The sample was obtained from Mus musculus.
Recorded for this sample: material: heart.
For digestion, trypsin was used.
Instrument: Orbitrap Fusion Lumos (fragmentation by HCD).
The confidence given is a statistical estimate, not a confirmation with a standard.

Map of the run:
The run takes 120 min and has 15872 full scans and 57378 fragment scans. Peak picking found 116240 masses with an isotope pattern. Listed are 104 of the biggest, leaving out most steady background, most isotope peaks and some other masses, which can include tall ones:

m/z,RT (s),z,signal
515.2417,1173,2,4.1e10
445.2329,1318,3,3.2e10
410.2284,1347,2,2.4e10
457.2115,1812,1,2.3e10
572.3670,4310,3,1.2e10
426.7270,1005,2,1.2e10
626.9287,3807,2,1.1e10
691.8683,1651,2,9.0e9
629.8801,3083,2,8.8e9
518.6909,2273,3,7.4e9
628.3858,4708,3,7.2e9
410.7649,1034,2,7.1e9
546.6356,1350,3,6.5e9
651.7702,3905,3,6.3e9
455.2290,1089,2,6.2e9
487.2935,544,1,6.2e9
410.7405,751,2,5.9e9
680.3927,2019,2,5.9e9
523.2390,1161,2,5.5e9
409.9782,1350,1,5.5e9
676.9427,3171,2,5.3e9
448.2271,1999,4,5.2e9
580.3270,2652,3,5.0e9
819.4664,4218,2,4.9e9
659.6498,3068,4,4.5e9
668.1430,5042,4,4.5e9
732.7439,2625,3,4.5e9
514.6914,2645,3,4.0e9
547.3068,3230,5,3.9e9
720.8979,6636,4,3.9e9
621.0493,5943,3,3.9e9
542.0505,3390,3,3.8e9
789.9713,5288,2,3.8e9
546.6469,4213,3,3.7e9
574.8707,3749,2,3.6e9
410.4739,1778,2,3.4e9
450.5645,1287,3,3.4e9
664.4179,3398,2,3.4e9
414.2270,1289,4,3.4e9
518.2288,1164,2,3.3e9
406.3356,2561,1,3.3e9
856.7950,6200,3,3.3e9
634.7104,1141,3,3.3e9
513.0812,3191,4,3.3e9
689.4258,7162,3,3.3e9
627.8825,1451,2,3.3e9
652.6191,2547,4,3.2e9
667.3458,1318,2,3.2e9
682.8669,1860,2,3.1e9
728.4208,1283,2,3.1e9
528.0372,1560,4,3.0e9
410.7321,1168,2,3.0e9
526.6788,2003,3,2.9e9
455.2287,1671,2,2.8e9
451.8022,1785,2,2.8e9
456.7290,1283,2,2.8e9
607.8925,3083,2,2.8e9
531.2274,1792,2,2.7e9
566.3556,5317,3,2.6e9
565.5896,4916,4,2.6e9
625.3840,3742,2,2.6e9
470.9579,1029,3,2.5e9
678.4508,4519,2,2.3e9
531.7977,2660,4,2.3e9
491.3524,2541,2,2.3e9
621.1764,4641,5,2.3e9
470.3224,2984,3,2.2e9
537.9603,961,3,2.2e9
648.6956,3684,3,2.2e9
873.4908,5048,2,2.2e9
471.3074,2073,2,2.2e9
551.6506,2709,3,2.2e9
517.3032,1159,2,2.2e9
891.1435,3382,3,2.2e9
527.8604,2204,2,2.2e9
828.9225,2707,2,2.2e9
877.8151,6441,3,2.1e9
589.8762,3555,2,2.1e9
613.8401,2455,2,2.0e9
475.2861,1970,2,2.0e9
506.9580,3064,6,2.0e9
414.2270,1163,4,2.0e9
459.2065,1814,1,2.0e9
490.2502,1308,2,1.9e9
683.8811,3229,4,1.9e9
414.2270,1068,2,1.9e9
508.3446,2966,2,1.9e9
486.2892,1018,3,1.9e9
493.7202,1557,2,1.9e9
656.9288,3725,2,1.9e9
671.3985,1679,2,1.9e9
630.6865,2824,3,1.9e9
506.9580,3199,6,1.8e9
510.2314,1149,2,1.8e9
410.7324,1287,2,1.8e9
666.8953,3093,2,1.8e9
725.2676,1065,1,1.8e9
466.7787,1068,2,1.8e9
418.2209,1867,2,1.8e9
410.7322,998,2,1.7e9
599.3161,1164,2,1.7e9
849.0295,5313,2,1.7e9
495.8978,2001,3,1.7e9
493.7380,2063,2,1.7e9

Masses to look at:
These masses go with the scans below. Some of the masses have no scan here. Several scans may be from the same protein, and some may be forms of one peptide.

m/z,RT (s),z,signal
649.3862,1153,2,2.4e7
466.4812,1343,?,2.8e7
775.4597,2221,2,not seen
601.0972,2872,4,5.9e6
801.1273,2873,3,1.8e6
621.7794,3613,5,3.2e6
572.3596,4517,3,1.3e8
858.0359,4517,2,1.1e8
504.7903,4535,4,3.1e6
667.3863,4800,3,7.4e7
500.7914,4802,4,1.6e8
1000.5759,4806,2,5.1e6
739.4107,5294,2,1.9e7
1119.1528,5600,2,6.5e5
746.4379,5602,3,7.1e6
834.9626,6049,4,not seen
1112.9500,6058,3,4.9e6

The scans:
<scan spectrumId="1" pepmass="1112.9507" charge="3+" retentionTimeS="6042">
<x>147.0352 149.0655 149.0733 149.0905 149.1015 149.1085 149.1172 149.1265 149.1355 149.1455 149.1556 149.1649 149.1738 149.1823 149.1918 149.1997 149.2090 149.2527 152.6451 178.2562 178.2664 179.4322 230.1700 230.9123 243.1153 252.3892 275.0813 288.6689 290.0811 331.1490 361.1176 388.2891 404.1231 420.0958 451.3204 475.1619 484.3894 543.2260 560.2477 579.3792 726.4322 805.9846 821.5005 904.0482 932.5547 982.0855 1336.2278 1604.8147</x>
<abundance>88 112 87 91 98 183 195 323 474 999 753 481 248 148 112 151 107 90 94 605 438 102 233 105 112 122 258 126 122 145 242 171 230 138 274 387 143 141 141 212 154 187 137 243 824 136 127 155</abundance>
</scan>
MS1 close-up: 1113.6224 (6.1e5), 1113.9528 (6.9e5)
Candidates:
1. GGC[Carbamidomethyl]EAIVDTGTSLLVGPVEEVK[TMTpro]ELQK[TMTpro] (prob. 90%)
Protein: Cathepsin D (Ctsd, P18242)
Labelled peaks: {"b(3)": 275.0813, "C[Carbamidomethyl]EA internal": 361.1176, "b(4)": 404.1231, "y(1)": 451.3204, "b(5)": 475.1619, "y(2)": 579.3792, "y(8)(2+)": 805.9846, "y(4)": 821.5005, "y(10)(2+)": 904.0482, "y(11)(2+)": 932.5547, "y(12)(2+)": 982.0855}

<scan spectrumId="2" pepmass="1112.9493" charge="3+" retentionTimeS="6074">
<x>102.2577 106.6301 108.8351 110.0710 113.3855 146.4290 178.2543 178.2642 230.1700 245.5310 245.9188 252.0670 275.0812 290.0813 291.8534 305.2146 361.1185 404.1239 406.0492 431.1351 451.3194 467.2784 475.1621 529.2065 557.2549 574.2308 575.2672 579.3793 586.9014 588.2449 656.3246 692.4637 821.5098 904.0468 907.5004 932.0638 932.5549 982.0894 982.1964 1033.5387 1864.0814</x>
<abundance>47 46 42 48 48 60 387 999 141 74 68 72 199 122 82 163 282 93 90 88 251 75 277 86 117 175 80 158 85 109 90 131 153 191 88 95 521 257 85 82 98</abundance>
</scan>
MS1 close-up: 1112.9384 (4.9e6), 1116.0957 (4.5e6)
Same precursor as scan 1. The peaks in common include scan 1's b(4), b(5), y(1), y(2), y(4), y(10)(2+), y(11)(2+) and y(12)(2+).
Candidates:
1. GGC[Carbamidomethyl]EAIVDTGTSLLVGPVEEVK[TMTpro]ELQK[TMTpro] (prob. 90%)
Protein: Cathepsin D (Ctsd, P18242)
Labelled peaks: {"b(3)": 275.0812, "tag ion": 305.2146, "C[Carbamidomethyl]EA internal": 361.1185, "b(4)": 404.1239, "y(1)": 451.3194, "b(5)": 475.1621, "y(2)": 579.3793, "b(6)": 588.2449, "y(3)": 692.4637, "y(4)": 821.5098, "y(10)(2+)": 904.0468, "y(11)(2+)": 932.5549, "y(12)(2+)": 982.0894}

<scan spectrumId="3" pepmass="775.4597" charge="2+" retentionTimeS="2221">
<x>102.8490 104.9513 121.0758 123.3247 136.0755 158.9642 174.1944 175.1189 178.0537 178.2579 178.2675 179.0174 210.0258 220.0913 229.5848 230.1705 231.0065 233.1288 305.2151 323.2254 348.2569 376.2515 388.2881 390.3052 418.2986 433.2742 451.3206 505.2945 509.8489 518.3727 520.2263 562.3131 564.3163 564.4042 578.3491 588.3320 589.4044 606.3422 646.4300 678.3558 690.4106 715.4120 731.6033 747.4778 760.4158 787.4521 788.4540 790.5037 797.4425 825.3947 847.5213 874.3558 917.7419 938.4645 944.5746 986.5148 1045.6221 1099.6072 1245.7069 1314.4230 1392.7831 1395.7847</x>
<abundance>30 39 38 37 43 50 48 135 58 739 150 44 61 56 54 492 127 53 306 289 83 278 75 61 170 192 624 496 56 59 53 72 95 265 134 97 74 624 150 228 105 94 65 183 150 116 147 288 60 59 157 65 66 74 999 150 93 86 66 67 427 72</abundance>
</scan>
Candidates:
1. [TMTpro]-AETPGPQ[Deamidated]IK[TMTpro] (prob. 98%)
Protein: Nuclear migration protein nudC (Nudc, O35685)
Labelled peaks: {"tag ion": 305.2151, "a(1)": 348.2569, "b(1)": 376.2515, "y(1)": 451.3206, "b(2)": 505.2945, "y(2)": 564.4042, "a(3)": 578.3491, "b(3)-H2O": 588.3320, "b(3)": 606.3422, "b(5)": 760.4158, "y(4)": 790.5037, "y(5)": 847.5213, "y(6)": 944.5746, "b(7)": 986.5148, "y(7)": 1045.6221}

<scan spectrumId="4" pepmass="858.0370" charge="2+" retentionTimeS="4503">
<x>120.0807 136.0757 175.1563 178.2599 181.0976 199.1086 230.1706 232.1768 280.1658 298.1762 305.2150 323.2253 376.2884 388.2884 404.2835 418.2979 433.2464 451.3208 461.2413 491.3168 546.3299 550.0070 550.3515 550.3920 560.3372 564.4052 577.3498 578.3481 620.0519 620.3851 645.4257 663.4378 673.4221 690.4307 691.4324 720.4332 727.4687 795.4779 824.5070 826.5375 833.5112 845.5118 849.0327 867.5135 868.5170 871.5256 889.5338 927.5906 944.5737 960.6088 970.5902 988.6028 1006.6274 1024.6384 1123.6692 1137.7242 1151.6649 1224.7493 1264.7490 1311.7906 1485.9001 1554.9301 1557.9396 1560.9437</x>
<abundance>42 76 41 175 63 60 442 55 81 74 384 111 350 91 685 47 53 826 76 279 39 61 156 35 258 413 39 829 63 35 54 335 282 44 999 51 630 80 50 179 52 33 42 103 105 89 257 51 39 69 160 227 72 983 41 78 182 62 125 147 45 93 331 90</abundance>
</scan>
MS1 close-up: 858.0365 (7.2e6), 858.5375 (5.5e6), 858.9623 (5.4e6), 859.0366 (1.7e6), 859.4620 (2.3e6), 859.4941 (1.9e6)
Candidates:
1. [TMTpro]-VSSLPTVYLK[TMTpro] (prob. 99%)
Protein: Cathepsin D (Ctsd, P18242)
Labelled peaks: {"immonium Y": 136.0757, "PT-H2O internal": 181.0976, "PT internal": 199.1086, "SLP-H2O internal": 280.1658, "SLP internal": 298.1762, "tag ion": 305.2150, "a(1)": 376.2884, "b(1)": 404.2835, "y(1)": 451.3208, "PTVY internal": 461.2413, "b(2)": 491.3168, "a(3)": 550.3515, "b(3)-H2O": 560.3372, "y(2)": 564.4052, "b(3)": 578.3481, "a(4)": 663.4378, "b(4)-H2O": 673.4221, "b(4)": 691.4324, "y(3)": 727.4687, "y(4)": 826.5375, "p-H2O(2+)": 849.0327, "b(6)-H2O": 871.5256, "b(6)": 889.5338, "y(5)": 927.5906, "a(7)": 960.6088, "b(7)-H2O": 970.5902, "b(7)": 988.6028, "y(6)-H2O": 1006.6274, "y(6)": 1024.6384, "a(8)": 1123.6692, "y(7)": 1137.7242, "b(8)": 1151.6649, "y(8)": 1224.7493, "b(9)": 1264.7490, "y(9)": 1311.7906}

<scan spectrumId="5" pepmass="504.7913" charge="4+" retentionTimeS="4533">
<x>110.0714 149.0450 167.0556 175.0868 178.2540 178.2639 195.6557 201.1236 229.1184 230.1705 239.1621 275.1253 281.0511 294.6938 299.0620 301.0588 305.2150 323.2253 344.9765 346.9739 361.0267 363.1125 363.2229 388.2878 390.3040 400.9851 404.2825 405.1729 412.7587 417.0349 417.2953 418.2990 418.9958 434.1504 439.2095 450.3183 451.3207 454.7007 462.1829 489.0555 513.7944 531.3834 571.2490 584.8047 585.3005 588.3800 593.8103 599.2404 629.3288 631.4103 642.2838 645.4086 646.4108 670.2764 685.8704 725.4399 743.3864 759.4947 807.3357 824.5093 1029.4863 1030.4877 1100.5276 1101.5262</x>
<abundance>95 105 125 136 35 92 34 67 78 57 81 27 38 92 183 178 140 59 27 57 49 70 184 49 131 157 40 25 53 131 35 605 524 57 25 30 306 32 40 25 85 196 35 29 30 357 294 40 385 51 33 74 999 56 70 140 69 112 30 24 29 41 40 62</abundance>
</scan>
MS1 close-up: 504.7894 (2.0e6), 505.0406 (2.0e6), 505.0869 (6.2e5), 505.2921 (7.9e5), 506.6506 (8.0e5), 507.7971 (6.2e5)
Candidates:
1. [TMTpro]-ILDIAC[Carbamidomethyl]W[Oxidation]VHHK[TMTpro] (prob. 90%)
Protein: Cathepsin D (Ctsd, P18242)
Labelled peaks: {"immonium H": 110.0714, "LD-CO internal": 201.1236, "LD internal": 229.1184, "HH internal": 275.1253, "y(2)(2+)": 294.6938, "tag ion": 305.2150, "C[Carbamidomethyl]W[Oxidation] internal": 363.1125, "y(3)(2+)": 363.2229, "a(1)": 390.3040, "y(4)(2+)": 412.7587, "b(1)": 418.2990, "AC[Carbamidomethyl]W[Oxidation] internal": 434.1504, "W[Oxidation]VH internal": 439.2095, "y(1)": 451.3207, "C[Carbamidomethyl]W[Oxidation]V internal": 462.1829, "y(5)(2+)": 513.7944, "b(2)": 531.3834, "y(6)-NH3(2+)": 585.3005, "y(2)": 588.3800, "y(6)(2+)": 593.8103, "C[Carbamidomethyl]W[Oxidation]VH internal": 599.2404, "y(7)(2+)": 629.3288, "b(3)": 646.4108, "y(8)(2+)": 685.8704, "y(3)": 725.4399, "y(9)(2+)": 743.3864, "b(4)": 759.4947, "y(4)": 824.5093}

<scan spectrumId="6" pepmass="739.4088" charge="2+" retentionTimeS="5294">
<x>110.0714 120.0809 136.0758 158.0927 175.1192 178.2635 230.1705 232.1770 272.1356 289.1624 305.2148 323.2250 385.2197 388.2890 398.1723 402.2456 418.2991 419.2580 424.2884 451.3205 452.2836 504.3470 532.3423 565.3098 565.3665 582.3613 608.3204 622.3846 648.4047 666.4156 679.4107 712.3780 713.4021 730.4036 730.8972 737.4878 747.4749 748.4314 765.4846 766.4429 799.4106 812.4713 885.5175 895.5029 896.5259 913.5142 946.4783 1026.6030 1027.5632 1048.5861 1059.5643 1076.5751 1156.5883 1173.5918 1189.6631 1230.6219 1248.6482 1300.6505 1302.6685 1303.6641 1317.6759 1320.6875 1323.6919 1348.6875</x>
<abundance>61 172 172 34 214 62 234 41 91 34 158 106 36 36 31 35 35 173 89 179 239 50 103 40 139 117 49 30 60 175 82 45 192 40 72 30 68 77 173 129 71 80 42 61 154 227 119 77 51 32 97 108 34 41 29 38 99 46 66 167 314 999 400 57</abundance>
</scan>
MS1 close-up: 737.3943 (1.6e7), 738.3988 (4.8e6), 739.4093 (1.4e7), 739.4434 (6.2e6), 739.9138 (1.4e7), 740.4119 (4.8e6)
Candidates:
1. [TMTpro]-NIFSFYLNR (prob. 99%)
Protein: Cathepsin D (Ctsd, P18242)
Labelled peaks: {"immonium F": 120.0809, "immonium Y": 136.0758, "y(1)-NH3": 158.0927, "y(1)": 175.1192, "y(2)-NH3": 272.1356, "y(2)": 289.1624, "tag ion": 305.2148, "y(3)-NH3": 385.2197, "SFY internal": 398.1723, "y(3)": 402.2456, "b(1)": 419.2580, "a(2)": 504.3470, "b(2)": 532.3423, "y(4)": 565.3098, "b(3)": 679.4107, "y(5)": 712.3780, "p-H2O(2+)": 730.4036, "p-NH3(2+)": 730.8972, "b(4)-H2O": 748.4314, "b(4)": 766.4429, "y(6)": 799.4106, "a(5)": 885.5175, "b(5)-H2O": 895.5029, "b(5)": 913.5142, "y(7)": 946.4783, "a(6)": 1048.5861, "y(8)": 1059.5643, "b(6)": 1076.5751, "b(7)": 1189.6631}

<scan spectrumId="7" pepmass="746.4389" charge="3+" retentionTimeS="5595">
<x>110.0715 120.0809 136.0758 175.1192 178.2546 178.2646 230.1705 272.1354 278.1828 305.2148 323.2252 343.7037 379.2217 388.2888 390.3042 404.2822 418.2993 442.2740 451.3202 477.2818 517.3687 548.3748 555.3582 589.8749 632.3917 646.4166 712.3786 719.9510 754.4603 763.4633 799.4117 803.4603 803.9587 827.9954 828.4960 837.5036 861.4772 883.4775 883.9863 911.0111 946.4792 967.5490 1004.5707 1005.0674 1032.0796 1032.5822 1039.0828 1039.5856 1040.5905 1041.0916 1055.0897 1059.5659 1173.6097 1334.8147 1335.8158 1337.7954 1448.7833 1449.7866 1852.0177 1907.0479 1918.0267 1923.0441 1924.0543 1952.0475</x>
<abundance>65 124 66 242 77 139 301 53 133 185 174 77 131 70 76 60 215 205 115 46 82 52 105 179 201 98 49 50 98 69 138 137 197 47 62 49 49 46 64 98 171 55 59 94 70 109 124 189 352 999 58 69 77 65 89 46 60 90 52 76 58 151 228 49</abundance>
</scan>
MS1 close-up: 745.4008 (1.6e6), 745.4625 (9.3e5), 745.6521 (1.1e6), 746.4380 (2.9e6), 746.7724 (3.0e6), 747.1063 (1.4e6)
Relative to scan 6, the neutral mass is about 759.49 Da heavier. Shared peaks include scan 6's y(1), y(5), y(6), y(7) and y(8).
Candidates:
1. [TMTpro]-LVDK[TMTpro]NIFSFYLNR (prob. 99%)
Protein: Cathepsin D (Ctsd, P18242)
Labelled peaks: {"immonium F": 120.0809, "immonium Y": 136.0758, "y(1)": 175.1192, "y(2)-NH3": 272.1354, "tag ion": 305.2148, "a(1)": 390.3042, "b(1)": 418.2993, "b(2)": 517.3687, "b(5)(2+)": 589.8749, "b(3)": 632.3917, "b(6)(2+)": 646.4166, "y(5)": 712.3786, "b(7)(2+)": 719.9510, "b(8)-H2O(2+)": 754.4603, "b(8)(2+)": 763.4633, "y(6)": 799.4117, "y(10)(2+)": 803.4603, "y(10)(2+)+i": 803.9587, "b(9)-H2O(2+)": 827.9954, "b(9)-NH3(2+)": 828.4960, "y(7)": 946.4792, "y(8)": 1059.5659, "y(9)": 1173.6097}

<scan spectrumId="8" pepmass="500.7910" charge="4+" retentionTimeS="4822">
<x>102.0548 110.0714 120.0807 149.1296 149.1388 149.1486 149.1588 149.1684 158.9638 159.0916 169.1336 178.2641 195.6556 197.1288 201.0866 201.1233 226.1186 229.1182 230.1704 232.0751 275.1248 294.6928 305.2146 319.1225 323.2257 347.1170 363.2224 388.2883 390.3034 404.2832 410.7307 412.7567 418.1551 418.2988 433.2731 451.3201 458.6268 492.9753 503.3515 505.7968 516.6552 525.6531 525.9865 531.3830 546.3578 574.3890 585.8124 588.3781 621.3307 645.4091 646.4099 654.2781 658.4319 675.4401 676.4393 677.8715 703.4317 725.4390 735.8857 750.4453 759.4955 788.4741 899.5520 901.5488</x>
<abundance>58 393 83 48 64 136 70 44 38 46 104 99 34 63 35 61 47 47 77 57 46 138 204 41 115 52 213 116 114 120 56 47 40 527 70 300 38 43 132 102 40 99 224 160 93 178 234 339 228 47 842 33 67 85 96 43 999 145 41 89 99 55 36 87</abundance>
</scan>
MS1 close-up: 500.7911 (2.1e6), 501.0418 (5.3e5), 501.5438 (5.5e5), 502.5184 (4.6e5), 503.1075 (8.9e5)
Relative to scan 5, this peptide measures about 16.00 Da lighter. The peaks in common include that scan's b(3), b(4), y(1), y(2), y(2)(2+), y(3), y(3)(2+) and y(4)(2+). Moved by the same mass, divided by the ion's charge: scan 5's y(5)(2+) to 505.7968, y(6)(2+) to 585.8124, y(7)(2+) to 621.3307, y(8)(2+) to 677.8715.
Candidates:
1. [TMTpro]-ILDIAC[Carbamidomethyl]WVHHK[TMTpro] (prob. 99%)
Protein: Cathepsin D (Ctsd, P18242)
Labelled peaks: {"immonium H": 110.0714, "immonium W": 159.0916, "LD-CO internal": 201.1233, "LD internal": 229.1182, "AC[Carbamidomethyl] internal": 232.0751, "HH internal": 275.1248, "y(2)(2+)": 294.6928, "tag ion": 305.2146, "C[Carbamidomethyl]W-CO internal": 319.1225, "C[Carbamidomethyl]W internal": 347.1170, "y(3)(2+)": 363.2224, "a(1)": 390.3034, "y(4)(2+)": 412.7567, "AC[Carbamidomethyl]W internal": 418.1551, "b(1)": 418.2988, "y(1)": 451.3201, "y(5)(2+)": 505.7968, "b(2)": 531.3830, "y(6)(2+)": 585.8124, "y(2)": 588.3781, "y(7)(2+)": 621.3307, "b(3)": 646.4099, "y(8)(2+)": 677.8715, "y(3)": 725.4390, "b(4)": 759.4955}

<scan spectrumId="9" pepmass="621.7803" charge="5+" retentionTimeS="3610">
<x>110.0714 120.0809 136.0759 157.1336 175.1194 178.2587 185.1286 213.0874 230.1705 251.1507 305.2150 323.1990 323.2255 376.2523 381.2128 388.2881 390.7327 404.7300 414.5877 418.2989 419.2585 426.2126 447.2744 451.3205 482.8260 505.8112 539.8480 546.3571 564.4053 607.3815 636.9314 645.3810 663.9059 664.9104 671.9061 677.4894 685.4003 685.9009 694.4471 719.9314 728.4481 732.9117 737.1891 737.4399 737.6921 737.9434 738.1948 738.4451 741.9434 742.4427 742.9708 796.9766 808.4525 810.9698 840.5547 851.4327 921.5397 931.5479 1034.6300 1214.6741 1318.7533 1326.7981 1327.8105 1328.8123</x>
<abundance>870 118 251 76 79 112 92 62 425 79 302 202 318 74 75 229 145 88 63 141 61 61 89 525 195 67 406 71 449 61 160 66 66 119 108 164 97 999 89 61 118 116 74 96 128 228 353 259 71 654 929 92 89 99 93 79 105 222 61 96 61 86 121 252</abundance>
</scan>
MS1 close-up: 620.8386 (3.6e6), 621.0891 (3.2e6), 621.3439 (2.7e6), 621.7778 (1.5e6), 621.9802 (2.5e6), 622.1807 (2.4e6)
Candidates:
1. [TMTpro]-LGGK[TMTpro]NYELHPDK[TMTpro]YILK[TMTpro] (prob. 99%)
Protein: Cathepsin D (Ctsd, P18242)
Labelled peaks: {"immonium H": 110.0714, "immonium Y": 136.0759, "PD internal": 213.0874, "LH internal": 251.1507, "tag ion": 305.2150, "b(1)": 418.2989, "y(1)": 451.3205, "b(4)(2+)": 482.8260, "b(5)(2+)": 539.8480, "y(2)": 564.4053, "y(5)(2+)": 636.9314, "y(3)": 677.4894, "b(7)(2+)": 685.9009, "y(6)(2+)": 694.4471, "b(8)(2+)": 742.4427, "y(7)(2+)": 742.9708, "PDK[TMTpro]Y internal": 808.4525, "b(9)(2+)": 810.9698, "y(4)": 840.5547, "PDK[TMTpro]YI internal": 921.5397}

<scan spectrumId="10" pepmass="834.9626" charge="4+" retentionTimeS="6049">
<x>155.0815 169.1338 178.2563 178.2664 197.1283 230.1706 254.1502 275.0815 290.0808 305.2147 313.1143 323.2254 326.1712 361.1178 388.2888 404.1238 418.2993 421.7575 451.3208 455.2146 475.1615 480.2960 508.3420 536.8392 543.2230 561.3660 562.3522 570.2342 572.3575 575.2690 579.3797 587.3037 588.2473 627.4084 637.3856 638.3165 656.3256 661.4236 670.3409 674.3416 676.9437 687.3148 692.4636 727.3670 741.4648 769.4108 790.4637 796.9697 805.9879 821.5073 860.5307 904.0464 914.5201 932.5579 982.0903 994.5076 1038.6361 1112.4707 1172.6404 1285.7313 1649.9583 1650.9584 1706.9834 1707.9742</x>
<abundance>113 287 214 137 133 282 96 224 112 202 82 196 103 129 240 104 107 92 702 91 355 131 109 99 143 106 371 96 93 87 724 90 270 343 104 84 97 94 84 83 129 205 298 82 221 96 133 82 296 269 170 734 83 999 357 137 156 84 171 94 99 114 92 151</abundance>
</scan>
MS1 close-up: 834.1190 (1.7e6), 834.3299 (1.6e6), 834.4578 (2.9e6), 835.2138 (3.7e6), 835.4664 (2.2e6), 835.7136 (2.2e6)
The same neutral mass as scan 2, in a different charge state and at about the same time. The peaks in common include scan 2's b(6), y(1), y(2), y(3), y(4), y(10)(2+), y(11)(2+) and y(12)(2+).
Candidates:
1. GGC[Carbamidomethyl]EAIVDTGTSLLVGPVEEVK[TMTpro]ELQK[TMTpro] (prob. 99%)
Protein: Cathepsin D (Ctsd, P18242)
Labelled peaks: {"GP internal": 155.0815, "PV-CO internal": 169.1338, "PV internal": 197.1283, "VGP internal": 254.1502, "b(3)": 275.0815, "C[Carbamidomethyl]E internal": 290.0808, "tag ion": 305.2147, "PVE internal": 326.1712, "C[Carbamidomethyl]EA internal": 361.1178, "b(4)": 404.1238, "y(1)": 451.3208, "PVEE internal": 455.2146, "b(5)": 475.1615, "y(2)-H2O": 561.3660, "y(2)-NH3": 562.3522, "b(6)-H2O": 570.2342, "y(2)": 579.3797, "b(6)": 588.2473, "y(5)(2+)": 627.4084, "EVK[TMTpro] internal": 661.4236, "y(6)(2+)": 676.9437, "b(7)": 687.3148, "y(3)": 692.4636, "y(7)(2+)": 741.4648, "EEVK[TMTpro] internal": 790.4637, "y(8)(2+)": 805.9879, "y(4)": 821.5073, "y(10)(2+)": 904.0464, "y(11)(2+)": 932.5579, "y(12)(2+)": 982.0903, "y(13)(2+)": 1038.6361}

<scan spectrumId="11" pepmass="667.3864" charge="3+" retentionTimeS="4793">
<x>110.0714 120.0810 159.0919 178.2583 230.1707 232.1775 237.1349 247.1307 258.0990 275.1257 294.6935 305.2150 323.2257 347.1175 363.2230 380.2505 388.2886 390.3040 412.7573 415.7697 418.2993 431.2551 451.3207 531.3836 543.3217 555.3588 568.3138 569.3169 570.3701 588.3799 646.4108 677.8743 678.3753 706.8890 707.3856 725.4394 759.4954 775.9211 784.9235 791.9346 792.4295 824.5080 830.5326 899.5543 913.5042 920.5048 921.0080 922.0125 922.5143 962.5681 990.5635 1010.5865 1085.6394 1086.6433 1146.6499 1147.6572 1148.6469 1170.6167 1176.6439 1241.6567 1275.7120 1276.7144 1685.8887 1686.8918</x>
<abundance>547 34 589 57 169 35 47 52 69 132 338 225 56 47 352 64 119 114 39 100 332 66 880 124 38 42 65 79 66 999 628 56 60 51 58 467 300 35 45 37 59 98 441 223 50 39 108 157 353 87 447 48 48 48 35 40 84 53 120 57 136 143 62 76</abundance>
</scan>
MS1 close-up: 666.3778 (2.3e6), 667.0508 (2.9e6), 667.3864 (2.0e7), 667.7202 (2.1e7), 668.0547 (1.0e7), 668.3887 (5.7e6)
The same neutral mass as scan 8, at another charge and at about the same time. Shared peaks include scan 8's b(4), y(1), y(2), y(2)(2+), y(3), y(3)(2+), y(4)(2+) and y(8)(2+).
Candidates:
1. [TMTpro]-ILDIAC[Carbamidomethyl]WVHHK[TMTpro] (prob. 99%)
Protein: Cathepsin D (Ctsd, P18242)
Labelled peaks: {"immonium H": 110.0714, "immonium W": 159.0919, "VH internal": 237.1349, "HH-CO internal": 247.1307, "HH internal": 275.1257, "y(2)(2+)": 294.6935, "tag ion": 305.2150, "C[Carbamidomethyl]W internal": 347.1175, "y(3)(2+)": 363.2230, "a(1)": 390.3040, "y(4)(2+)": 412.7573, "b(1)": 418.2993, "y(1)": 451.3207, "b(2)": 531.3836, "y(2)-H2O": 570.3701, "y(2)": 588.3799, "b(3)": 646.4108, "y(8)(2+)": 677.8743, "y(8)(2+)+i": 678.3753, "b(9)(2+)": 706.8890, "b(9)(2+)+i": 707.3856, "y(3)": 725.4394, "b(4)": 759.4954, "y(10)(2+)": 791.9346, "y(10)(2+)+i": 792.4295, "y(4)": 824.5080, "b(5)": 830.5326, "a(6)": 962.5681, "b(6)": 990.5635, "y(5)": 1010.5865, "a(7)": 1148.6469, "y(6)": 1170.6167, "b(7)": 1176.6439, "y(7)": 1241.6567, "b(8)": 1275.7120, "b(8)+i": 1276.7144}

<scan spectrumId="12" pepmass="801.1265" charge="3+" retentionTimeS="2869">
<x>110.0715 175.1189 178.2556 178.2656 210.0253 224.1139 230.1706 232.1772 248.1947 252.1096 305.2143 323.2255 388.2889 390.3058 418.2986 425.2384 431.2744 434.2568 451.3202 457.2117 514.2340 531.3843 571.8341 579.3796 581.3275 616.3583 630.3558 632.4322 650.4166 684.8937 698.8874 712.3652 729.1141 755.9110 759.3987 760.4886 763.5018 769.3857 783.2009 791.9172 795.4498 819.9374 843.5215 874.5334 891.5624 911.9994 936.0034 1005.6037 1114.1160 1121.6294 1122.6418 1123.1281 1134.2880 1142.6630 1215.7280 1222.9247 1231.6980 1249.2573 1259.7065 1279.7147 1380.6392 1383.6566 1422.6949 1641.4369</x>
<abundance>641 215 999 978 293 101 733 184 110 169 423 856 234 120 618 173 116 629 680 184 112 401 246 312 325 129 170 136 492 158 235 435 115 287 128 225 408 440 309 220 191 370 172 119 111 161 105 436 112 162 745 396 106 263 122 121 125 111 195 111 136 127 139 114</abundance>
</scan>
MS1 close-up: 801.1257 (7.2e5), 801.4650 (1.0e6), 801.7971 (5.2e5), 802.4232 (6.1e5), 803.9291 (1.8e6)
Candidates:
1. [TMTpro]-LITQTFNHHNQLAQK[TMTpro] (prob. 99%)
Protein: Nuclear migration protein nudC (Nudc, O35685)
Labelled peaks: {"immonium H": 110.0715, "NH-CO internal": 224.1139, "NH internal": 252.1096, "tag ion": 305.2143, "a(1)": 390.3058, "b(1)": 418.2986, "y(1)": 451.3202, "b(2)": 531.3843, "y(7)(2+)": 571.8341, "y(2)": 579.3796, "b(8)(2+)": 630.3558, "b(3)": 632.4322, "y(3)": 650.4166, "b(9)(2+)": 698.8874, "b(10)(2+)": 755.9110, "b(4)": 760.4886, "y(4)": 763.5018, "p-NH3(3+)": 795.4498, "b(11)(2+)": 819.9374, "b(5)-H2O": 843.5215, "y(5)-NH3": 874.5334, "y(5)": 891.5624, "b(13)(2+)": 911.9994, "y(13)(2+)": 936.0034, "y(6)": 1005.6037, "b(7)": 1122.6418, "y(7)": 1142.6630, "b(8)": 1259.7065, "y(8)": 1279.7147}

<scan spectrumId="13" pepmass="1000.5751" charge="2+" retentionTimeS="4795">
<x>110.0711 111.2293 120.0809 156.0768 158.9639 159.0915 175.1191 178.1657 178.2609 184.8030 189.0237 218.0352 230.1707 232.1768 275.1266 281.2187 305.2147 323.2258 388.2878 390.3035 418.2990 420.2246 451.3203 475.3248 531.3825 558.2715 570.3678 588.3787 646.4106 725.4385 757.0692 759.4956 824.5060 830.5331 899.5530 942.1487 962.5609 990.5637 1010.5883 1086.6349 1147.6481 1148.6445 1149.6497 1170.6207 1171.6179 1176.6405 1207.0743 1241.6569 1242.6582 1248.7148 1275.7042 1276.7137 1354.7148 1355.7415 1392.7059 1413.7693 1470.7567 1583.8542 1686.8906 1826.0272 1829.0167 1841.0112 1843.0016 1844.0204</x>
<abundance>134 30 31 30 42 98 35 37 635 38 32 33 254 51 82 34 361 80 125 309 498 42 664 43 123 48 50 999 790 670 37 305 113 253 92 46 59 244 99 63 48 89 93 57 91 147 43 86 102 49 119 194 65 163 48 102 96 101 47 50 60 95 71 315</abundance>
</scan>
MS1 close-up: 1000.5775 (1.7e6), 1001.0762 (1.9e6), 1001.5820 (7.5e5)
The same neutral mass as scan 8, at another charge and at about the same time. Shared peaks include scan 8's b(1), b(2), b(3), b(4), y(1), y(2) and y(3).
Candidates:
1. [TMTpro]-ILDIAC[Carbamidomethyl]WVHHK[TMTpro] (prob. 99%)
Protein: Cathepsin D (Ctsd, P18242)
Labelled peaks: {"immonium H": 110.0711, "immonium W": 159.0915, "HH internal": 275.1266, "tag ion": 305.2147, "a(1)": 390.3035, "b(1)": 418.2990, "y(1)": 451.3203, "b(2)": 531.3825, "y(2)-H2O": 570.3678, "y(2)": 588.3787, "b(3)": 646.4106, "y(3)": 725.4385, "b(4)": 759.4956, "y(4)": 824.5060, "b(5)": 830.5331, "a(6)": 962.5609, "b(6)": 990.5637, "y(5)": 1010.5883, "a(7)": 1148.6445, "a(7)+i": 1149.6497, "y(6)": 1170.6207, "b(7)": 1176.6405, "y(7)": 1241.6569, "y(7)+i": 1242.6582, "b(8)": 1275.7042}

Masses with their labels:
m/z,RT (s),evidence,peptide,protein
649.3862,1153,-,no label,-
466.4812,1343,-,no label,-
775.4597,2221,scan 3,[TMTpro]-AETPGPQ[Deamidated]IK[TMTpro],Nudc
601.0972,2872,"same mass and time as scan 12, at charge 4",[TMTpro]-LITQTFNHHNQLAQK[TMTpro],Nudc
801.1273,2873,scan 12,[TMTpro]-LITQTFNHHNQLAQK[TMTpro],Nudc
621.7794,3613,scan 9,[TMTpro]-LGGK[TMTpro]NYELHPDK[TMTpro]YILK[TMTpro],Ctsd
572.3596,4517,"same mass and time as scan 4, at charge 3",[TMTpro]-VSSLPTVYLK[TMTpro],Ctsd
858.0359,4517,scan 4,[TMTpro]-VSSLPTVYLK[TMTpro],Ctsd
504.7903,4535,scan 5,[TMTpro]-ILDIAC[Carbamidomethyl]W[Oxidation]VHHK[TMTpro],Ctsd
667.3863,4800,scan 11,[TMTpro]-ILDIAC[Carbamidomethyl]WVHHK[TMTpro],Ctsd
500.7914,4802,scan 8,[TMTpro]-ILDIAC[Carbamidomethyl]WVHHK[TMTpro],Ctsd
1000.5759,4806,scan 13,[TMTpro]-ILDIAC[Carbamidomethyl]WVHHK[TMTpro],Ctsd
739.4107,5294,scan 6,[TMTpro]-NIFSFYLNR,Ctsd
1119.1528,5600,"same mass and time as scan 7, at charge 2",[TMTpro]-LVDK[TMTpro]NIFSFYLNR,Ctsd
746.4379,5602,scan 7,[TMTpro]-LVDK[TMTpro]NIFSFYLNR,Ctsd
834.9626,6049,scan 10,GGC[Carbamidomethyl]EAIVDTGTSLLVGPVEEVK[TMTpro]ELQK[TMTpro],Ctsd
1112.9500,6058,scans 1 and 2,GGC[Carbamidomethyl]EAIVDTGTSLLVGPVEEVK[TMTpro]ELQK[TMTpro],Ctsd

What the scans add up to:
- Scans 1, 2, 4, 5, 6, 7, 8, 9, 10, 11 and 13: 6 peptides of Cathepsin D (Ctsd, P18242). These scans cover residues 112-122, 221-233, 286-311 and 330-355 of its 410 residues.
- Scans 3 and 12: 2 peptides of Nuclear migration protein nudC (Nudc, O35685). These scans cover residues 54-68 and 97-105 of its 332 residues.